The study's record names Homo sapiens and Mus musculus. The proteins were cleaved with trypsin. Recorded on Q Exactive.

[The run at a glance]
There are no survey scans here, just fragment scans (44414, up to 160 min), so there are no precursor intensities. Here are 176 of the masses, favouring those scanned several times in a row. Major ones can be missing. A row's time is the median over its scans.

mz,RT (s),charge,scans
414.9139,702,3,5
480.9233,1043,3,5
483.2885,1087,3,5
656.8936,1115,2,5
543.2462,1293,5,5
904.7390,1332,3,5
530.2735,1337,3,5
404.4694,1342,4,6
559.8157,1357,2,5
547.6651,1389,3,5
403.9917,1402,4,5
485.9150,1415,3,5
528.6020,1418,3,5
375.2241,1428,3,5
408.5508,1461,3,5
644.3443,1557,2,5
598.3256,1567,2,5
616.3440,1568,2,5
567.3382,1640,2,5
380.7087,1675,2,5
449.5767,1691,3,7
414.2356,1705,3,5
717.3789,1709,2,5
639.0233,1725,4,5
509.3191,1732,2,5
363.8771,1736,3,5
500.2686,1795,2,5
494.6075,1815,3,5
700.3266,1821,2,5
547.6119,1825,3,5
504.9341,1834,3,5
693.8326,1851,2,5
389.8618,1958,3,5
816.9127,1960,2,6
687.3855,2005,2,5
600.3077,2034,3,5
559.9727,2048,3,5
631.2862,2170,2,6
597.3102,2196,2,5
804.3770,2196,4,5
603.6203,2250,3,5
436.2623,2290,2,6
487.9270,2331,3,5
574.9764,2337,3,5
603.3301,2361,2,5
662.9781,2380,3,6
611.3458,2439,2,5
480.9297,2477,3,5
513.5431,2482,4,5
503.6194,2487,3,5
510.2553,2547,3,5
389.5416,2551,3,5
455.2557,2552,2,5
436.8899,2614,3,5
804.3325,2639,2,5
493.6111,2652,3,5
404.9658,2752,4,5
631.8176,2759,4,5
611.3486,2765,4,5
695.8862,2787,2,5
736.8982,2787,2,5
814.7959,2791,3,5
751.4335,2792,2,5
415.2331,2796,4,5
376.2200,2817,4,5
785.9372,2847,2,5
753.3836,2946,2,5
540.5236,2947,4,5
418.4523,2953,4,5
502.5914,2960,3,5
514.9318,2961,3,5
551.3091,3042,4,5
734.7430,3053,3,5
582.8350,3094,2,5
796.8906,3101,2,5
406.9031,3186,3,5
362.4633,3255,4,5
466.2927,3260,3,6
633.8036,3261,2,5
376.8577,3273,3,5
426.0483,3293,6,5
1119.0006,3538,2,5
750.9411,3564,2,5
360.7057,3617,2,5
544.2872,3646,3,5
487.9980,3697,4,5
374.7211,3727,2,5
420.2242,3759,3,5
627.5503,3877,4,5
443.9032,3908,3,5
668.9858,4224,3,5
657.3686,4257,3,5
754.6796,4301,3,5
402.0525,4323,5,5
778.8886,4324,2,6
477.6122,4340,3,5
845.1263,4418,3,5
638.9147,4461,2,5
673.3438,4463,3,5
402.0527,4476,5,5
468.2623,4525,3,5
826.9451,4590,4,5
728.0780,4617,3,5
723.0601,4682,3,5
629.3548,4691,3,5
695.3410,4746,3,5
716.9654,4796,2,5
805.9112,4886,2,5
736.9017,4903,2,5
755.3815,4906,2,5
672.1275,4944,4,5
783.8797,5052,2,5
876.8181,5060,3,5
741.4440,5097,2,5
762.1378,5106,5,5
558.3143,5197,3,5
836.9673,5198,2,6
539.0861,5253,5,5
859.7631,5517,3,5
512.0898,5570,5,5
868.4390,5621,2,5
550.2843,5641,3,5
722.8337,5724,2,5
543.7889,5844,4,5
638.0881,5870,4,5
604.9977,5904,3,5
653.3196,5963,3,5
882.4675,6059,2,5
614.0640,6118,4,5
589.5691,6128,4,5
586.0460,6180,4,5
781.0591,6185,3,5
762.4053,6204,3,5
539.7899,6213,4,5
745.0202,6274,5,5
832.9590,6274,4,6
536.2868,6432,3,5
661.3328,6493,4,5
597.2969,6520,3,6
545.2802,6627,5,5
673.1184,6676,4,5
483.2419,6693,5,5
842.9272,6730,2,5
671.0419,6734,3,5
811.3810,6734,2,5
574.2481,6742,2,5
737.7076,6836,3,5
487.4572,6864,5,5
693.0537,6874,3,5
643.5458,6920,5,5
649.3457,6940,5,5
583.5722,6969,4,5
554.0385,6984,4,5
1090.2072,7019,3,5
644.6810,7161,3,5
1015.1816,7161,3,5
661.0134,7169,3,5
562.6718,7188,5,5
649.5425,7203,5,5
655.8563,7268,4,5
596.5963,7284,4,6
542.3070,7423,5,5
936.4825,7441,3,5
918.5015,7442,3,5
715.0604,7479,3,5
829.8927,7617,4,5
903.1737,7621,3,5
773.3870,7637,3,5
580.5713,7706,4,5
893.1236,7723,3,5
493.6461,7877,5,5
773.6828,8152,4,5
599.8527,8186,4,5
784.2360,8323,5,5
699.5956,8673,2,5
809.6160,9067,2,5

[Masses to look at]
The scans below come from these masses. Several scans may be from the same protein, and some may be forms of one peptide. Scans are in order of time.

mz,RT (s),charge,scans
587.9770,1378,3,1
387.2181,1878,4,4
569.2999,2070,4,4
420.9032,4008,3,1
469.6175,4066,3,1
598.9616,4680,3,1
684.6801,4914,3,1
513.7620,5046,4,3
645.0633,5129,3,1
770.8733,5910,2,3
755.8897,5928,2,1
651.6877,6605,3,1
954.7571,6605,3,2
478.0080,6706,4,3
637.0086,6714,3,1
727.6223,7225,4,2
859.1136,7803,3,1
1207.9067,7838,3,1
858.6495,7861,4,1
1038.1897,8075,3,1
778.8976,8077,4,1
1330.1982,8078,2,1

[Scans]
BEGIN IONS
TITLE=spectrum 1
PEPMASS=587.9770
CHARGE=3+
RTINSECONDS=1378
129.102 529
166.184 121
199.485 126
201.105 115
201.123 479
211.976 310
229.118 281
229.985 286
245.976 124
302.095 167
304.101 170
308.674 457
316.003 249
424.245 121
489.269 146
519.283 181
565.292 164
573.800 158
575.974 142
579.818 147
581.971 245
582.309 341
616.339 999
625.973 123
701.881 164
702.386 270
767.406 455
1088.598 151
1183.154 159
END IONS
Top hit: EVMGEKKESKPAATTR
Estimated confidence: very likely, 90%
Protein: Mitochondrial inner membrane m-AAA protease component AFG3L2 (AFG3L2, Q9Y4W6)
Fragment annotation: y6 (616.339); a2 (201.123); y6++ (308.674); y14++ (767.406); precursor-NH3+++ (582.309); b2 (229.118); y13++ isotope (702.386); precursor-H2O+++ (581.971); y5 (519.283); b10-NH3++ (565.292); y13++ (701.881); b10++ (573.800); y10 (1088.598)

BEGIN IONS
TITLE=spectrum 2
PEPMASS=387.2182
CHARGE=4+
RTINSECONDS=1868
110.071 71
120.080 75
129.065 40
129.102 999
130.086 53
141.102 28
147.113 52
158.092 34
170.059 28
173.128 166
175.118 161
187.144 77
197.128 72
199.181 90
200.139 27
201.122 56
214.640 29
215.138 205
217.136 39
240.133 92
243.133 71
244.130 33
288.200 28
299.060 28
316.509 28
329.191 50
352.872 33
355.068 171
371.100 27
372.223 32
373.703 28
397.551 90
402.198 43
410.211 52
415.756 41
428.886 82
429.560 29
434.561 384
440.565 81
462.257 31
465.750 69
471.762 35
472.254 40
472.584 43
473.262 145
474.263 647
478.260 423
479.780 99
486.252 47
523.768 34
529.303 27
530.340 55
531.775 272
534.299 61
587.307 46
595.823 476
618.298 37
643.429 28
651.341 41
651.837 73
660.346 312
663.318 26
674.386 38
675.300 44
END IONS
Top hit: ILEKDKRTQQMR
Estimated confidence: near certain, 99%
Protein: DNA-directed RNA polymerase, mitochondrial (POLRMT, O00411)
Fragment annotation: y7++ (474.263); y9++ (595.823); y11+++ (478.260); y10++ (660.346); y8++ (531.775); internal LE-CO (215.138); y1 (175.118); a2 (199.181); y9+++ (397.551); y10+++ (440.565); y10-NH3++ (651.837); internal LE (243.133); y7-NH3++ (465.750); y6++ (410.211); internal LEKD (486.252); y9-NH3++ (587.307); y10-H2O++ (651.341); y1-NH3 (158.092); internal KD (244.130); internal KDK (372.223); y7+++ (316.509); y5 (663.318)

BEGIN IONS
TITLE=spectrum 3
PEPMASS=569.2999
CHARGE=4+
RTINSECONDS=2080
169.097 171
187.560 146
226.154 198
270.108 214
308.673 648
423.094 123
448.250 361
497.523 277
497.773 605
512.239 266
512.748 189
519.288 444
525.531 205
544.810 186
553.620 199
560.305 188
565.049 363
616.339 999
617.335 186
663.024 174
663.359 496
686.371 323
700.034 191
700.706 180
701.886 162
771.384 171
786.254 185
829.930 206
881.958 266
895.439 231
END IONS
Relative to scan 1, the neutral mass is about 512.26 Da heavier. Recurring here: that scan's y5, y6, y6++ and y13++. Moved by the same mass, divided by the ion's charge: scan 1's b10++ to 829.930 (b15++ here).
Top hit: ASEPKEVMGEKKESKPAATTR
Estimated confidence: very likely, 90%
Protein: Mitochondrial inner membrane m-AAA protease component AFG3L2 (AFG3L2, Q9Y4W6)
Fragment annotation: y6 (616.339); y6++ (308.673); y18++++ isotope (497.773); y5 (519.288); precursor-NH3++++ (565.049); y4 (448.250); y18++++ (497.523); b3-H2O (270.108); b15++ (829.930); b15+++ (553.620); internal PK (226.154); y10++ (544.810); y18+++ (663.024); internal PA (169.097); y13++ (701.886)

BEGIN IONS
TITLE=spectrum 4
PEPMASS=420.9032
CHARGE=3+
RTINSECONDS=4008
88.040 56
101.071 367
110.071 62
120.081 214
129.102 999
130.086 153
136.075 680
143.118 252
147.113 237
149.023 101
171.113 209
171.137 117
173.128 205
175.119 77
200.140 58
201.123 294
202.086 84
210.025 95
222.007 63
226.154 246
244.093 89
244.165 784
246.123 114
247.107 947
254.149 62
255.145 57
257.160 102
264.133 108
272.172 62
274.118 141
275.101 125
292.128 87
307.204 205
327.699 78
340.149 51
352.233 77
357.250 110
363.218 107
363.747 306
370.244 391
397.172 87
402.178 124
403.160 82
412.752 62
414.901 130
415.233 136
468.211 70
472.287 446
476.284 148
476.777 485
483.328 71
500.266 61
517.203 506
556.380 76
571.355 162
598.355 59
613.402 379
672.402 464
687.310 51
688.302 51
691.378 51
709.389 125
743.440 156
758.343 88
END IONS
Top hit: QYQDLGAKIPK
Estimated confidence: near certain, 99%
Protein: Mitochondrial inner membrane m-AAA protease component AFG3L2 (AFG3L2, Q9Y4W6) (or a close relative)
Fragment annotation: y1-H2O (129.102); y2 (244.165); Imm-Y (136.075); b4-H2O (517.203); y9-NH3++ (476.777); internal LGAK (370.244); y6 (613.402); a1 (101.071); y7++ (363.747); y2-H2O (226.154); y1 (147.113); y6++ (307.204); y1-NH3 (130.086); y9-H2O++ (476.284); b2-H2O (274.118); precursor-H2O+++ isotope (415.233); precursor-H2O+++ (414.901); b2-NH3 (275.101); b3-H2O (402.178); y3 (357.250); a2 (264.133); internal GAK (257.160); internal QD (244.093); b7-H2O (758.343); b2 (292.128); b3-NH3 (403.160); y5 (556.380); b9-H2O++ (500.266); internal AK (200.140); Imm-D (88.040); b6-H2O (687.310)
Likely interfering peptide: VATVSLPR (2+), giving b2 (171.113); y1 (175.119); y2 (272.172); y4 (472.287); y5 (571.355); y6 (672.402); y7 (743.440)

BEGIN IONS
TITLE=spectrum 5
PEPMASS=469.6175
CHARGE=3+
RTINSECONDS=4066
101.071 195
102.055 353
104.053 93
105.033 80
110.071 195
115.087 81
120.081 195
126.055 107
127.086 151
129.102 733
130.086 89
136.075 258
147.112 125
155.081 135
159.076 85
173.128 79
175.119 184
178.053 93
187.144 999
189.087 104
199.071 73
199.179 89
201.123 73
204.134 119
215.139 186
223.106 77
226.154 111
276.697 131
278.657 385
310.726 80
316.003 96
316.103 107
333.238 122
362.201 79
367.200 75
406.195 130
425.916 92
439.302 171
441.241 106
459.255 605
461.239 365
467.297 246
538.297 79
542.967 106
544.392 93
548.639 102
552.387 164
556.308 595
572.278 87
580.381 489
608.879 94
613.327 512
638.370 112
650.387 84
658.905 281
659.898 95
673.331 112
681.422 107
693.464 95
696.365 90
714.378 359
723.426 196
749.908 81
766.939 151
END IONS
Top hit: IPKGAILTGPPGTGK
Estimated confidence: near certain, 99%
Protein: Mitochondrial inner membrane m-AAA protease component AFG3L2 (AFG3L2, Q9Y4W6)
Fragment annotation: y1-H2O (129.102); y5 (459.255); y6 (556.308); y7 (613.327); b6 (580.381); y6++ (278.657); y8 (714.378); b5 (467.297); a5 (439.302); a6 (552.387); y1 (147.112); y2 (204.134); y14-H2O++ (638.370); y5-H2O (441.241); b7 (693.464); y8-H2O (696.365); y1-NH3 (130.086); y6-H2O (538.297); y4 (362.201)

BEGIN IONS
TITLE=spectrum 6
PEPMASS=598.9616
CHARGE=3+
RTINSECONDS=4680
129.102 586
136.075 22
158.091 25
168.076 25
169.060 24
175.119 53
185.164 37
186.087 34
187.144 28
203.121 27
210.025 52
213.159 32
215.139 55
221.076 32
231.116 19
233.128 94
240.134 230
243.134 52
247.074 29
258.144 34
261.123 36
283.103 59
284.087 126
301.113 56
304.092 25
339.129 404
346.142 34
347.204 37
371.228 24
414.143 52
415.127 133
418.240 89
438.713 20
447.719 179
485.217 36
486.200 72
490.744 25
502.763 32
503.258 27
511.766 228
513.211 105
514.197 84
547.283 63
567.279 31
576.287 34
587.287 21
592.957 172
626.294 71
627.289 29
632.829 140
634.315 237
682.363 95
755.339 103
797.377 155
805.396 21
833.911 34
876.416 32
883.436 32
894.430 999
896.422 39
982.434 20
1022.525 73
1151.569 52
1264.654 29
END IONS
Top hit: QGDMVLEKPYSEATAR
Estimated confidence: near certain, 99%
Protein: Mitochondrial inner membrane m-AAA protease component AFG3L2 (AFG3L2, Q9Y4W6)
Fragment annotation: y8 (894.430); y6 (634.315); internal EK-H2O (240.134); y9++ (511.766); y8++ (447.719); precursor-H2O+++ (592.957); y7 (797.377); y11++ (632.829); b4-NH3 (415.127); b3-NH3 (284.087); b5-H2O (513.211); b7-H2O (755.339); y12++ (682.363); internal PY-CO (233.128); y4 (418.240); b5-NH3 (514.197); y9 (1022.525); b6-H2O (626.294); y5 (547.283); b3-H2O (283.103); b3 (301.113); internal LE-CO (215.139); y1 (175.119); y10 (1151.569); internal LE (243.134); b4-H2O (414.143); y3 (347.204); internal VL-CO (185.164); internal PY (261.123); internal DMV (346.142); internal EK (258.144); y10++ (576.287); y15++ (833.911); b2 (186.087); b8-H2O (883.436); internal VL (213.159); y8-H2O (876.416); y9-H2O++ (502.763); y10-H2O++ (567.279); y11 (1264.654); internal DM (247.074); internal MV-CO (203.121); y9-NH3++ (503.258); b9-H2O++ (490.744); b2-H2O (168.076); a2 (158.091); b2-NH3 (169.060); internal LEK (371.228); Imm-Y (136.075); y14++ (805.396); y8-H2O++ (438.713); internal MV (231.116)

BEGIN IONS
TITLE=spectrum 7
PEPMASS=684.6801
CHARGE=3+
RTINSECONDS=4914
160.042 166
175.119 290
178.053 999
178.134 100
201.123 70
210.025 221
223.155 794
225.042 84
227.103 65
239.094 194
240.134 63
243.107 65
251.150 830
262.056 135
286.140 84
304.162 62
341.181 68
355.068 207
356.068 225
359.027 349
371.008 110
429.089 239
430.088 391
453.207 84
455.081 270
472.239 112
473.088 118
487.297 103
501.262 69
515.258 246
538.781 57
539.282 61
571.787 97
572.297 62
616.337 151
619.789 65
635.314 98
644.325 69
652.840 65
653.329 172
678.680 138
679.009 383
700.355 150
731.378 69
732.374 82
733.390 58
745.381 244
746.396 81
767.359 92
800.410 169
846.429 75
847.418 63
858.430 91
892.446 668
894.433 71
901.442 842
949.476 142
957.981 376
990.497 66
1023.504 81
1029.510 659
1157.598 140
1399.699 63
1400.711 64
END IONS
Top hit: HLSDSINQKHFEQAIER
Estimated confidence: near certain, 99%
Protein: Mitochondrial inner membrane m-AAA protease component AFG3L2 (AFG3L2, Q9Y4W6)
Fragment annotation: y15++ (901.442); b2 (251.150); a2 (223.155); y7 (892.446); y8 (1029.510); precursor-NH3+++ (679.009); y16++ (957.981); y1 (175.119); y8++ (515.258); y6 (745.381); b6 (653.329); y13++ (800.410); y5 (616.337); y11++ (700.355); y16-NH3++ (949.476); y9 (1157.598); precursor-H2O+++ (678.680); b6-H2O (635.314); b10-H2O++ (571.787); b7 (767.359); b4 (453.207); b9 (1023.504); internal LS (201.123); internal NQ (243.107); y11 isotope (1400.711); y11 (1399.699); y2 (304.162)

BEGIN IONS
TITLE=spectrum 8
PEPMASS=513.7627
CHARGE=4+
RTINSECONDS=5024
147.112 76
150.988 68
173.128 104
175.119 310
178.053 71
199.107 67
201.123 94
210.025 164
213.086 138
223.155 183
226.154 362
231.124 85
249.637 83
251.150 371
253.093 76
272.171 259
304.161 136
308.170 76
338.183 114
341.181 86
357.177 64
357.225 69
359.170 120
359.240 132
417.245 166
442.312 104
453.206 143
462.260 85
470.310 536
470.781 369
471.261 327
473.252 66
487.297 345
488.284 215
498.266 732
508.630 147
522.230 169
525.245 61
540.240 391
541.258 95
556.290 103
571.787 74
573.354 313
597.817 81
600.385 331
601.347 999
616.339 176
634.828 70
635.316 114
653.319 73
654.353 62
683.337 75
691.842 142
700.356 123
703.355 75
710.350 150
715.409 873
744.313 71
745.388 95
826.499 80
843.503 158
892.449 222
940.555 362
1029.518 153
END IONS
Same neutral mass as scan 7, at another charge, but 2 min later. Shared peaks include that scan's b6, y1, y2, y5, y6, y7, y8 and y11++.
Top hit: HLSDSINQKHFEQAIER
Estimated confidence: near certain, 99%
Protein: Mitochondrial inner membrane m-AAA protease component AFG3L2 (AFG3L2, Q9Y4W6)
Fragment annotation: b5 (540.240); b2 (251.150); y1 (175.119); y7 (892.449); y4 (488.284); a2 (223.155); y5 (616.339); b5-H2O (522.230); y3 (417.245); y8 (1029.518); b4 (453.206); y11-NH3++ (691.842); y2 (304.161); y11++ (700.356); b3 (338.183); b6-H2O (635.316); y6 (745.388); b10-H2O++ (571.787); b6 (653.319); y10-NH3++ (634.828)
Likely interfering peptide: RVTIMPKDIQLAR (3+), giving b3 (357.225); y3 (359.240); b4 (470.310); y4 (487.297); y5 (600.385); b5 (601.347); y6 (715.409); b7 (826.499); y7 (843.503); y8 (940.555)

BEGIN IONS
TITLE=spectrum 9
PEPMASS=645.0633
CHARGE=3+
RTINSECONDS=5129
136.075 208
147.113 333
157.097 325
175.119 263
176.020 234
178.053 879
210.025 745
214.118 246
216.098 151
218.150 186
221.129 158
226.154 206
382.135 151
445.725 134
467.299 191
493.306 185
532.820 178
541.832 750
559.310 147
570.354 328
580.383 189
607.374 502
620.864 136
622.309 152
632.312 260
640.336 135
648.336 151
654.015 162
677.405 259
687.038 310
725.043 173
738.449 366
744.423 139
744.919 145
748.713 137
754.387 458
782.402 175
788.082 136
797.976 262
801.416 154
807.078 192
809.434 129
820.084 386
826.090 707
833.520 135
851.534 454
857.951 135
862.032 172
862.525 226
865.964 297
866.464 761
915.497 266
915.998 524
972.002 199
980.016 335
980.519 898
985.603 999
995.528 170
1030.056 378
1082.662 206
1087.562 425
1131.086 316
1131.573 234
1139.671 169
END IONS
Compared with scan 5, the neutral mass is about 526.34 Da heavier. The peaks in common include scan 5's b5, b6 and y1. Shifted by that mass, divided by the ion's charge: that scan's y5 to 985.603 (y10 here), y6 to 1082.662 (y11 here), y6++ to 541.832 (y11++ here), y7 to 1139.671 (y12 here).
Top hit: IPKGAILTGPPGTGKTLLAK
Estimated confidence: very likely, 90%
Protein: Mitochondrial inner membrane m-AAA protease component AFG3L2 (AFG3L2, Q9Y4W6)
Fragment annotation: y10 (985.603); y11++ (541.832); y19+++ (607.374); b9 (851.534); y1 (147.113); y12++ (570.354); y17++ (797.976); y14++ (677.405); y11 (1082.662); b5 (467.299); b6 (580.383); y2 (218.150); y10++ (493.306); y11-H2O++ (532.820); y18++ (862.032); y12 (1139.671); internal GTG (216.098); y13++ (620.864); b9-H2O (833.520)

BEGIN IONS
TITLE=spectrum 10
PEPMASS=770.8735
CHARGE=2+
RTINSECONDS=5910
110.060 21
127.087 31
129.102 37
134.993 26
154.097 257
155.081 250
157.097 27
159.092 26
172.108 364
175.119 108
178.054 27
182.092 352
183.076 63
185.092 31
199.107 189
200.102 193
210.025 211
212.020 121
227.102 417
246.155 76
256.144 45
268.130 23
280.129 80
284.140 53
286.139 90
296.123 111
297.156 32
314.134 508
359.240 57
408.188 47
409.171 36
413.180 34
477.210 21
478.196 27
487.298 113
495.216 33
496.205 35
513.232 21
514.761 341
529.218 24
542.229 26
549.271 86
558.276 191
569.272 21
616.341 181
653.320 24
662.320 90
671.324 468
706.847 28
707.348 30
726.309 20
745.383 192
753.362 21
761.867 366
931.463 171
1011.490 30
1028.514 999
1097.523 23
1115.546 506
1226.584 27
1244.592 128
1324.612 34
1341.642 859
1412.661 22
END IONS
Top hit: QAPESPWEEQLAR
Estimated confidence: near certain, 99%
Protein: DNA-directed RNA polymerase, mitochondrial (POLRMT, O00411)
Fragment annotation: y8 (1028.514); y11 (1341.642); internal PES (314.134); y9 (1115.546); y11++ (671.324); internal PE (227.102); precursor-H2O++ (761.867); a2 (172.108); b2-H2O (182.092); y8++ (514.761); b2 (200.102); y6 (745.383); y9++ (558.276); internal PE-CO (199.107); y5 (616.341); y7 (931.463); y10 (1244.592); y4 (487.298); internal PES-H2O (296.123); y1 (175.119); y11-H2O++ (662.320); y9-H2O++ (549.271); b3-NH3 (280.129); y2 (246.155); b2-NH3 (183.076); y3 (359.240); internal PW (284.140); b4-H2O (408.188); internal PW-CO (256.144); b4-NH3 (409.171); b5-NH3 (496.205); y11-NH3 (1324.612); internal PWE (413.180); b5-H2O (495.216); b3 (297.156); internal SP (185.092); y8-NH3 (1011.490); y12++ isotope (707.348); y12++ (706.847); internal SP-CO (157.097); y10-H2O (1226.584); Imm-W (159.092); b5 (513.232); internal PESPWE (726.309)

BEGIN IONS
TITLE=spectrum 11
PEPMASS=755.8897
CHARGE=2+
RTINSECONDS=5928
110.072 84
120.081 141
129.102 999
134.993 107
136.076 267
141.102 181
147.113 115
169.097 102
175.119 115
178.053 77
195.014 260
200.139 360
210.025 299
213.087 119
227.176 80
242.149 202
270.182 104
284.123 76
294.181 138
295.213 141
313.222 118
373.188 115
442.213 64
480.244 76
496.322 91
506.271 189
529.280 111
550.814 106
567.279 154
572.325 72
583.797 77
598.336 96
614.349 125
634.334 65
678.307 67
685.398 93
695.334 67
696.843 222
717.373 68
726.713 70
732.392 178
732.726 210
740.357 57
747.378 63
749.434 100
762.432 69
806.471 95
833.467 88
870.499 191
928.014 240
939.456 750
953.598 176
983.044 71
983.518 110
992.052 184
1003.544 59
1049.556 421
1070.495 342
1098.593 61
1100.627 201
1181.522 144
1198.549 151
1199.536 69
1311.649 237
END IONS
Top hit: AKLQMPFQSGEFK
Estimated confidence: near certain, 99%
Protein: DNA-directed RNA polymerase, mitochondrial (POLRMT, O00411)
Fragment annotation: y1-H2O (129.102); y8 (939.456); b2 (200.139); y9 (1070.495); y11 (1311.649); y5 (567.279); y10 (1198.549); y10-NH3 (1181.522); b3-H2O (295.213); Imm-F (120.081); y2 (294.181); b3 (313.222); y1 (147.113); internal LQM (373.188); y4 (480.244); b5 (572.325); y6 (695.334); y6-NH3 (678.307); precursor-NH3++ (747.378)

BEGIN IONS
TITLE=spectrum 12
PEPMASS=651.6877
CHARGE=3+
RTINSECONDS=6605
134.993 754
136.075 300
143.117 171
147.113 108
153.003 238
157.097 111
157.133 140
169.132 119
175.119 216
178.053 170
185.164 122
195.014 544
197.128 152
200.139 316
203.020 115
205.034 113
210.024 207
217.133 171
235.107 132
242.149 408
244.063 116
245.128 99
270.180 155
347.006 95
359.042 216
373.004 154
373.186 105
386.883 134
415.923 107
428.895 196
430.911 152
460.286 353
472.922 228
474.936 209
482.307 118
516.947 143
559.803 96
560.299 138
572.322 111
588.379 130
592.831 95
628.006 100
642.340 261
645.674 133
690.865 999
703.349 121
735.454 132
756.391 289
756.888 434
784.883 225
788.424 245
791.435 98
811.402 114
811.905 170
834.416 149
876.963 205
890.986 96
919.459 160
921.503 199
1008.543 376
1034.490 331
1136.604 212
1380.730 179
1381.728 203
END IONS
Top hit: AKLQMPFQSGEFKALTR isolated at M+1
Estimated confidence: near certain, 99%
Protein: DNA-directed RNA polymerase, mitochondrial (POLRMT, O00411)
Fragment annotation: y12++ (690.865); y13++ isotope (756.888); y9 (1008.543); y4 (460.286); b2 (200.139); y13++ (756.391); y11++ (642.340); y1 (175.119); y10 (1136.604); y15++ (876.963); y12 isotope (1381.728); y8 (921.503); y12 (1380.730); y14-NH3++ (811.905); y10-NH3++ (560.299); precursor-NH3+++ (645.674); y6 (735.454); y5 (588.379); y14-H2O++ (811.402); b5 (572.322); internal PFQ (373.186); y10-H2O++ (559.803)

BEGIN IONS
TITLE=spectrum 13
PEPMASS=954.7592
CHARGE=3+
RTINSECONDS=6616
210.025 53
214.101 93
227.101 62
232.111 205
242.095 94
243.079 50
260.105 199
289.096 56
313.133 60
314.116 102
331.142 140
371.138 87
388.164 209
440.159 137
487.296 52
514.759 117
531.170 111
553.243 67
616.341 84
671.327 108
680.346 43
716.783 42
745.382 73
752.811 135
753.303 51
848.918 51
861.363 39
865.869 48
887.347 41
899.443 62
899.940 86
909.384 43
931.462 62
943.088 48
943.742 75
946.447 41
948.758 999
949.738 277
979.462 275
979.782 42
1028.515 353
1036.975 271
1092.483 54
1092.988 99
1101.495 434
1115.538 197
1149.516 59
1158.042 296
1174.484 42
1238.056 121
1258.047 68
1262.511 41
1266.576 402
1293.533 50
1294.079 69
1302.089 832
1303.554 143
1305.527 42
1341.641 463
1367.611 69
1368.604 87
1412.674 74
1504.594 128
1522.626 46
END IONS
Compared with scan 10, the neutral mass is about 1321.52 Da heavier. Shared peaks include scan 10's y5, y6, y7, y8, y8++, y9, y11 and y11++. Moved by the same mass, divided by the ion's charge: that scan's y12++ to 1367.611 (y23++ here).
Top hit: QMAGC[Carbamidomethyl]LEDC[Carbamidomethyl]TRQAPESPWEEQLAR
Estimated confidence: near certain, 99%
Protein: DNA-directed RNA polymerase, mitochondrial (POLRMT, O00411)
Fragment annotation: precursor-H2O+++ (948.758); y22++ (1302.089); y11 (1341.641); y18++ (1101.495); y21++ (1266.576); y8 (1028.515); y19++ (1158.042); y16++ (979.462); y17++ (1036.975); b4 (388.164); a2 (232.111); b2 (260.105); y9 (1115.538); b3 (331.142); b13-NH3++ (752.811); b13-NH3 (1504.594); y20++ (1238.056); y8++ (514.759); b5-NH3 (531.170); y11++ (671.327); b3-NH3 (314.116); y18-NH3++ (1092.988); b2-H2O (242.095); b4-NH3 (371.138); y15++ isotope (899.940); y5 (616.341); y12 (1412.674); y6 (745.382); y23++ (1367.611); y21-NH3++ (1258.047); internal PE (227.101); y15++ (899.443); y7 (931.462); b3-H2O (313.133); y19-NH3++ (1149.516); internal AGC[Carbamidomethyl] (289.096); y18-H2O++ (1092.483); y4 (487.296); y14++ (848.918); b2-NH3 (243.079); b12-H2O++ (716.783); b8-H2O (887.347)

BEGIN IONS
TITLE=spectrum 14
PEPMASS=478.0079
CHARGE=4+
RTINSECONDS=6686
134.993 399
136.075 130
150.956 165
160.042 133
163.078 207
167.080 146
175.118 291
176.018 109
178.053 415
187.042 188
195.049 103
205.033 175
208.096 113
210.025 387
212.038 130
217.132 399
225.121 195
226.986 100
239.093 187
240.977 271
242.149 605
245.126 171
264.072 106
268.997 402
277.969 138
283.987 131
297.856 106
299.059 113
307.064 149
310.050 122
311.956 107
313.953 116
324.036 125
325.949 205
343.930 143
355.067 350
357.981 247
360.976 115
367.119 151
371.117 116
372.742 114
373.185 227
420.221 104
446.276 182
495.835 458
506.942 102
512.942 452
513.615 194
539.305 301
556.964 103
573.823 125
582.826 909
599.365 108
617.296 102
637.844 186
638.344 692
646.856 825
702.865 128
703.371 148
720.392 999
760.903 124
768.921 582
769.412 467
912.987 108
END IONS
Top hit: LQMPFQSGEFKALTRR
Estimated confidence: near certain, 99%
Protein: DNA-directed RNA polymerase, mitochondrial (POLRMT, O00411)
Fragment annotation: y12++ (720.392); y10++ (582.826); y11++ (646.856); y11-NH3++ (638.344); b2 (242.149); y13++ (768.921); y13+++ (512.942); internal PF-CO (217.132); y9++ (539.305); y1 (175.118); b3 (373.185); b2-NH3 (225.121); y11-H2O++ (637.844); y7++ (446.276); internal PF (245.126); y10-H2O++ (573.823); y6++ (372.742); y5-NH3 (599.365); y7+++ (297.856)

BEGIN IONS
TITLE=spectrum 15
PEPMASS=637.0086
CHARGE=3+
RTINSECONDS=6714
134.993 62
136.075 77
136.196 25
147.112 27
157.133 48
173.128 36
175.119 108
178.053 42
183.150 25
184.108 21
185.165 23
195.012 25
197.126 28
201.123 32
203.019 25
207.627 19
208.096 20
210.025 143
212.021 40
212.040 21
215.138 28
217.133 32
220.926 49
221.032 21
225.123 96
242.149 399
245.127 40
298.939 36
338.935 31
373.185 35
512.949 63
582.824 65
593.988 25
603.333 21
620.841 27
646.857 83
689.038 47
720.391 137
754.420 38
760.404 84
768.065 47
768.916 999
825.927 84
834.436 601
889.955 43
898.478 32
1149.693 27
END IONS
The same neutral mass as scan 14, in a different charge state and at about the same time. The peaks in common include that scan's b2, b3, y1, y10++, y11++, y12++, y13++ and y13+++.
Top hit: LQMPFQSGEFKALTRR
Estimated confidence: very likely, 90%
Protein: DNA-directed RNA polymerase, mitochondrial (POLRMT, O00411)
Fragment annotation: y13++ (768.916); y14++ (834.436); b2 (242.149); y12++ (720.391); y1 (175.119); b2-NH3 (225.123); y13-NH3++ (760.404); y14-NH3++ (825.927); y11++ (646.857); y10++ (582.824); y13+++ (512.949); y15-NH3++ (889.955); internal PF (245.127); b3 (373.185); internal PF-CO (217.133); internal LT-H2O (197.126); internal LT (215.138)

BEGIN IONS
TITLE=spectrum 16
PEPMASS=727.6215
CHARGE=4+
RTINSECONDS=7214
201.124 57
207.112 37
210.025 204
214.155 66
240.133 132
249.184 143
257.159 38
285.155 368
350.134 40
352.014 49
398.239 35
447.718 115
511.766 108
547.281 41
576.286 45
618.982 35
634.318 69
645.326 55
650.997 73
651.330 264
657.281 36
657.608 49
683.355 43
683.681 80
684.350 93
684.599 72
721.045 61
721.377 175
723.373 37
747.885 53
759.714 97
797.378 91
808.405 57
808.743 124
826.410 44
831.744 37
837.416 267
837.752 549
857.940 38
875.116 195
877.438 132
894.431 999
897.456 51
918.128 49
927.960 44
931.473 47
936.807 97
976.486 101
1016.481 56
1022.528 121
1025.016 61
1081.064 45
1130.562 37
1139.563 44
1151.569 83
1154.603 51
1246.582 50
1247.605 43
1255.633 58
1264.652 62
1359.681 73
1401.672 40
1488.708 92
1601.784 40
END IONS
Against scan 6, the neutral mass is about 1112.59 Da heavier. The peaks in common include that scan's y7, y8, y8++, y9, y9++, y10, y10++ and y11.
Top hit: VGQISFDLPRQGDMVLEKPYSEATAR
Estimated confidence: near certain, 99%
Protein: Mitochondrial inner membrane m-AAA protease component AFG3L2 (AFG3L2, Q9Y4W6)
Fragment annotation: y8 (894.431); y22+++ isotope (837.752); b3 (285.155); y22+++ (837.416); y23+++ (875.116); y21+++ isotope (808.743); y9 (1022.528); y8++ (447.718); y9++ (511.766); y25+++ (936.807); y7 (797.378); y10 (1151.569); y17+++ (650.997); y6 (634.318); y11 (1264.652); y19+++ (721.045); y22++ (1255.633); y21+++ (808.405); internal IS (201.124); y13++ (747.885); y19++ (1081.064); y10++ (576.286); y18+++ (683.355); y5 (547.281); internal SFD (350.134); a3 (257.159); precursor-NH3++++ (723.373); b4 (398.239)

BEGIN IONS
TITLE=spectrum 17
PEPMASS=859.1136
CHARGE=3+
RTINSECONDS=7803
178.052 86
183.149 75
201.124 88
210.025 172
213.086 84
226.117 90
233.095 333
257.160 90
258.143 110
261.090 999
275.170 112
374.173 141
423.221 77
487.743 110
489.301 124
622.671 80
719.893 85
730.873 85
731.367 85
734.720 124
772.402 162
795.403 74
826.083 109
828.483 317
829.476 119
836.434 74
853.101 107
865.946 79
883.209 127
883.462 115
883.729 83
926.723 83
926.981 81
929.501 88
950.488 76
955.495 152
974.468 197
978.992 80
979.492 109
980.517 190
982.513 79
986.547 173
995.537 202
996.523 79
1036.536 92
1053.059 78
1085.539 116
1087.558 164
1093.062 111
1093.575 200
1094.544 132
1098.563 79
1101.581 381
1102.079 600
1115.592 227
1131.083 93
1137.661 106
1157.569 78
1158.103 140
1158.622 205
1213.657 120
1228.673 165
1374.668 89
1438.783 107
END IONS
Top hit: MELPDYRQWKIEGTPLETIQK
Estimated confidence: near certain, 99%
Protein: NADH dehydrogenase [ubiquinone] 1 beta subcomplex subunit 3 (NDUFB3, O43676)
Fragment annotation: b2 (261.090); y18++ isotope (1102.079); y18++ (1101.581); a2 (233.095); y7 (828.483); y10 (1115.592); y16++ (995.537); y9 (986.547); y11 (1228.673); b3 (374.173); b18++ (1094.544); y4 (489.301); y18+++ (734.720); b18-H2O++ (1085.539); y2 (275.170); y18-NH3++ (1093.062); y2-NH3 (258.143); b16++ (979.492); precursor-H2O+++ (853.101); y2-H2O (257.160); b11++ (730.873); internal PD (213.086); y10-NH3 (1098.563); y17++ (1053.059)

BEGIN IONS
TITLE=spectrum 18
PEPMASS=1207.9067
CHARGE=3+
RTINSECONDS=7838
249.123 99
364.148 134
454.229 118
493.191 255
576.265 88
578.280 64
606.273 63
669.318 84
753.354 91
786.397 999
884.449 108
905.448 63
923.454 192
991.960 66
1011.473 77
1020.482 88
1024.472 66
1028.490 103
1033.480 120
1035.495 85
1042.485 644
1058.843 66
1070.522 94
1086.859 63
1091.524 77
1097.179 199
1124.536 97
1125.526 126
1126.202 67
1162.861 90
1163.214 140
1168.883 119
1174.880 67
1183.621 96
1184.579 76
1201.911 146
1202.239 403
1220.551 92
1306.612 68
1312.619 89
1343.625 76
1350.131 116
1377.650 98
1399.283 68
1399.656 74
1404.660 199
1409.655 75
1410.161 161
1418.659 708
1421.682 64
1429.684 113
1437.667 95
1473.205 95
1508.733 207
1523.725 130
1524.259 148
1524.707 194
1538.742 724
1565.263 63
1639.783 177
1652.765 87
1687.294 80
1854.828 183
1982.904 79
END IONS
Top hit: TFDEIASGFRQGGASQSDKTPEELFHPLGADSQV
Estimated confidence: near certain, 99%
Protein: Solute carrier family 2, facilitated glucose transporter member 1 (SLC2A1, P11166)
Fragment annotation: y8 (786.397); y14 (1538.742); b26++ (1418.659); b20++ (1042.485); precursor-NH3+++ (1202.239); b4 (493.191); y29++ (1508.733); b15 (1524.707); y9 (923.454); b18 (1854.828); y15 (1639.783); b26-NH3++ (1410.161); precursor-H2O+++ (1201.911); b3 (364.148); b28++ (1523.725); b20-H2O++ (1033.480); internal PLGAD (454.229); b25++ (1350.131); y27++ (1429.684); y16++ (884.449); b2 (249.123); b10 (1124.536); y11 (1183.621); b14 (1437.667); y28++ (1473.205); y10 (1070.522); internal PEELFH (753.354); y6 (576.265); b16 (1652.765); y32++ (1687.294); b19 (1982.904); b26-H2O++ (1409.655); b19++ (991.960); a5 (578.280); y31+++ (1086.859); y30++ (1565.263); y9-H2O (905.448); b5 (606.273)

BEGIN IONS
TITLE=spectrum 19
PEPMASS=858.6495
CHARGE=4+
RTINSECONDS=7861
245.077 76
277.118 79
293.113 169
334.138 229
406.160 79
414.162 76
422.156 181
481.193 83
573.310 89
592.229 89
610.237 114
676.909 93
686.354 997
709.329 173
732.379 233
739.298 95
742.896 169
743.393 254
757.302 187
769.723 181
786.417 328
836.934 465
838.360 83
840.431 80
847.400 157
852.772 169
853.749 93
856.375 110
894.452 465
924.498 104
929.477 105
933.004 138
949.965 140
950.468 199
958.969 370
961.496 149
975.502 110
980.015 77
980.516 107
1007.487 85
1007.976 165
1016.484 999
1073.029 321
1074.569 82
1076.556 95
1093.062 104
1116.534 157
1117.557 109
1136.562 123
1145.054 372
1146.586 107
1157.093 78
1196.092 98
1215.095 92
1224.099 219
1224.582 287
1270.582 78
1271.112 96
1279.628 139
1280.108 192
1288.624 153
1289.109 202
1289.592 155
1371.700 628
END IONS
Top hit: STYEEFVEGTGSLDEDTSLPEGLKDWNKER
Estimated confidence: near certain, 99%
Protein: Mitochondrial inner membrane m-AAA protease component AFG3L2 (AFG3L2, Q9Y4W6)
Fragment annotation: y17++ (1016.484); y11++ (686.354); y11 (1371.700); y14++ (836.934); y15++ (894.452); y20++ (1145.054); y16++ (958.969); y13++ (786.417); y18++ (1073.029); y12++ isotope (743.393); y5 (732.379); b3-H2O (334.138); y22++ (1224.099); y16-NH3++ (950.468); y23-NH3++ (1280.108); b6 (757.302); internal YEE (422.156); y12++ (742.896); internal YE (293.113); y17-NH3++ (1007.976); y6 (847.400); y19++ (1116.534); y23++ (1288.624); y16-H2O++ (949.965); b5 (610.237); y7 (975.502); b7 (856.375); b6-H2O (739.298); y22-H2O++ (1215.095); b5-H2O (592.229); y9++ (573.310); y17-H2O++ (1007.487); b4 (481.193); b7-H2O (838.360); internal EEF (406.160); internal EF (277.118); internal DE (245.077)

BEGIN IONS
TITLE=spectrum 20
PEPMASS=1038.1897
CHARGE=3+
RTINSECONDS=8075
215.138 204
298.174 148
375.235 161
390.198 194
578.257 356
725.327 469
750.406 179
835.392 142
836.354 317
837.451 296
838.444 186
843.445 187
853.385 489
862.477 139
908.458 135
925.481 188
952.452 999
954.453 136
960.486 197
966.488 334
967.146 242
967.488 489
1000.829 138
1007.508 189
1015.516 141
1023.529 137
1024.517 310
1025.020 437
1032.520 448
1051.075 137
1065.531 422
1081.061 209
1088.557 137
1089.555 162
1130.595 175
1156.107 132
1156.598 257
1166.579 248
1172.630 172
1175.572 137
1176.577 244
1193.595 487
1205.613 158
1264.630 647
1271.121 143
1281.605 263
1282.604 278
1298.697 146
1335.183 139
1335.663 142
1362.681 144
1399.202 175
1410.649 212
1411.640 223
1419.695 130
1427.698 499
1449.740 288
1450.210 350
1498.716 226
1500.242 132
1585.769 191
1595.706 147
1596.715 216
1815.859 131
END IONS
Top hit: ITTGAQDDLRKVTQSAYAQIVQFGMNEK
Estimated confidence: very likely, 90%
Protein: Mitochondrial inner membrane m-AAA protease component AFG3L2 (AFG3L2, Q9Y4W6)
Fragment annotation: y8 (952.452); y11 (1264.630); y12 (1427.698); y7 (853.385); y10 (1193.595); y6 (725.327); precursor-NH3+++ (1032.520); b19++ isotope (1025.020); y9 (1065.531); y5 (578.257); y7-NH3 (836.354); b19++ (1024.517); y26++ (1449.740); y10-NH3 (1176.577); y13 (1498.716); y12-NH3 isotope (1411.640); y12-NH3 (1410.649); b20++ (1081.061); b2 (215.138); b18++ (960.486); y3 (390.198); y14 (1585.769); b16++ (843.445); y25++ (1399.202); b21++ (1130.595); b3-H2O (298.174); b12 (1298.697); y22++ (1271.121); b19-H2O++ (1015.516); y23++ (1335.183); y10-H2O (1175.572); y27++ (1500.242); y20++ (1156.107)

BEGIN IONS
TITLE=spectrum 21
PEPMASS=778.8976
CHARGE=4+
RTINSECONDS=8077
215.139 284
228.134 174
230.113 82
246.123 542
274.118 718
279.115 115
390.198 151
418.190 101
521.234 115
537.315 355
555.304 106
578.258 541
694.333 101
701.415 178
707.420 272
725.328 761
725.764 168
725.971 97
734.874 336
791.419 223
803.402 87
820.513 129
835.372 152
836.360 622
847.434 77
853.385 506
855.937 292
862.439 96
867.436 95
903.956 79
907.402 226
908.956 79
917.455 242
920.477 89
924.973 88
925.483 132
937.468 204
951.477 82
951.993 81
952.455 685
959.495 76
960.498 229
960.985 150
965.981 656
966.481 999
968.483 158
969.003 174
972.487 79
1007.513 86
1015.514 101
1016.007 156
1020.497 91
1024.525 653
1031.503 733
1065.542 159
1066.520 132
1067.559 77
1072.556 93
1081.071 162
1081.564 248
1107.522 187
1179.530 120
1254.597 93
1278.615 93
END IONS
Same neutral mass as scan 20, at another charge and at about the same time. Shared peaks include that scan's b19++, b20++, y3, y5, y6, y7, y8 and y9.
Top hit: ITTGAQDDLRKVTQSAYAQIVQFGMNEK
Estimated confidence: very likely, 90%
Protein: Mitochondrial inner membrane m-AAA protease component AFG3L2 (AFG3L2, Q9Y4W6)
Fragment annotation: y6 (725.328); y8 (952.455); b19++ (1024.525); y7-NH3 (836.360); y5 (578.258); y7 (853.385); b2 (215.139); b20++ isotope (1081.564); b18++ (960.498); b20++ (1081.071); y9 (1065.542); b19-NH3++ (1016.007); y7-H2O (835.372); y3 (390.198); y4 (521.234); y7-H2O++ (418.190); b19-H2O++ (1015.514); b20-NH3++ (1072.556); b17++ (924.973); internal TGA (230.113); b18-H2O++ (951.477); b18-NH3++ (951.993)

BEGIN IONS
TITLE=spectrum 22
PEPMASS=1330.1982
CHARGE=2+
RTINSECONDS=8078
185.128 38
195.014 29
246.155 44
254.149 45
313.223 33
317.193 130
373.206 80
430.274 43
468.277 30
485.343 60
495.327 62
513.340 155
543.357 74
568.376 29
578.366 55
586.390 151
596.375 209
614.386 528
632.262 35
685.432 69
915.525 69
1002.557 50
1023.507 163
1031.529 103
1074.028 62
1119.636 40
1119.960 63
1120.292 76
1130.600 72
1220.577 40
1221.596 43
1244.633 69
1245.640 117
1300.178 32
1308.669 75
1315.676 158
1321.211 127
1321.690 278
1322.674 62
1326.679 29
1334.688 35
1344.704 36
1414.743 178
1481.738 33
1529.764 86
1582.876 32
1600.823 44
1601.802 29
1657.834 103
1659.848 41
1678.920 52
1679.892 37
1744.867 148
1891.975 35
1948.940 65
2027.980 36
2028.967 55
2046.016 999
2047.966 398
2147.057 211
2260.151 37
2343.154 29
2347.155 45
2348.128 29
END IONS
Top hit: KLASLTPGFSGADVANVCNEAALIAAR
Estimated confidence: near certain, 99%
Protein: Mitochondrial inner membrane m-AAA protease component AFG3L2 (AFG3L2, Q9Y4W6)
Fragment annotation: b21 (2046.016); b6 (614.386); precursor-NH3++ (1321.690); y22 (2147.057); b6-H2O (596.375); y14 (1414.743); b21++ (1023.507); y13 (1315.676); b5 (513.340); a6 (586.390); y18 (1744.867); y3 (317.193); precursor-H2O++ (1321.211); b13 (1245.640); y10 (1031.529); y17 (1657.834); y15 (1529.764); internal ASLT (373.206); y5 (543.357); b12 (1130.600); y7 (685.432); b9 (915.525); y12 (1244.633); y20 (1948.940); b5-H2O (495.327); y22++ (1074.028); a5 (485.343); b21-NH3 (2028.967); b10 (1002.557); y24 (2347.155); y16 (1600.823); y2 (246.155); y4 (430.274); internal LA (185.128); y23 (2260.151); b21-H2O (2027.980); b14 (1344.704); b3 (313.223); b14-H2O (1326.679)

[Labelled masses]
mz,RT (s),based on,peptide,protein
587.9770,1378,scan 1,EVMGEKKESKPAATTR,AFG3L2
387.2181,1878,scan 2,ILEKDKRTQQMR,POLRMT
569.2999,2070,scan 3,ASEPKEVMGEKKESKPAATTR,AFG3L2
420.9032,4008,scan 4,QYQDLGAKIPK,AFG3L2 (or a close relative)
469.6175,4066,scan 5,IPKGAILTGPPGTGK,AFG3L2
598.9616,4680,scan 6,QGDMVLEKPYSEATAR,AFG3L2
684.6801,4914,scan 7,HLSDSINQKHFEQAIER,AFG3L2
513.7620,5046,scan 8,HLSDSINQKHFEQAIER,AFG3L2
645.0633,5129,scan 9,IPKGAILTGPPGTGKTLLAK,AFG3L2
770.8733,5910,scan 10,QAPESPWEEQLAR,POLRMT
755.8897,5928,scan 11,AKLQMPFQSGEFK,POLRMT
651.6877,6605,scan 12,AKLQMPFQSGEFKALTR isolated at M+1,POLRMT
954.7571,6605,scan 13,QMAGC[Carbamidomethyl]LEDC[Carbamidomethyl]TRQAPESPWEEQLAR,POLRMT
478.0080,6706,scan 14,LQMPFQSGEFKALTRR,POLRMT
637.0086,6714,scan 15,LQMPFQSGEFKALTRR,POLRMT
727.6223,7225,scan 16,VGQISFDLPRQGDMVLEKPYSEATAR,AFG3L2
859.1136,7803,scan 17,MELPDYRQWKIEGTPLETIQK,NDUFB3
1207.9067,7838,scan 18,TFDEIASGFRQGGASQSDKTPEELFHPLGADSQV,SLC2A1
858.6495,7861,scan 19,STYEEFVEGTGSLDEDTSLPEGLKDWNKER,AFG3L2
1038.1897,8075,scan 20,ITTGAQDDLRKVTQSAYAQIVQFGMNEK,AFG3L2
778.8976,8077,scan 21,ITTGAQDDLRKVTQSAYAQIVQFGMNEK,AFG3L2
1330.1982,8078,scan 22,KLASLTPGFSGADVANVCNEAALIAAR,AFG3L2

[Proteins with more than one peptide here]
- Scans 1, 3, 4, 5, 6, 7, 8, 9, 16, 19, 20, 21 and 22: 11 peptides of Mitochondrial inner membrane m-AAA protease component AFG3L2 (AFG3L2, Q9Y4W6). These scans cover residues 86-106, 332-359, 508-551, 642-695 and 754-783 of its 797 residues. 1 of the peptides could also come from a close relative.
- Scans 2, 10, 11, 12, 13, 14 and 15: 6 peptides of DNA-directed RNA polymerase, mitochondrial (POLRMT, O00411). These scans cover residues 125-136, 142-159 and 170-193 of its 1230 residues.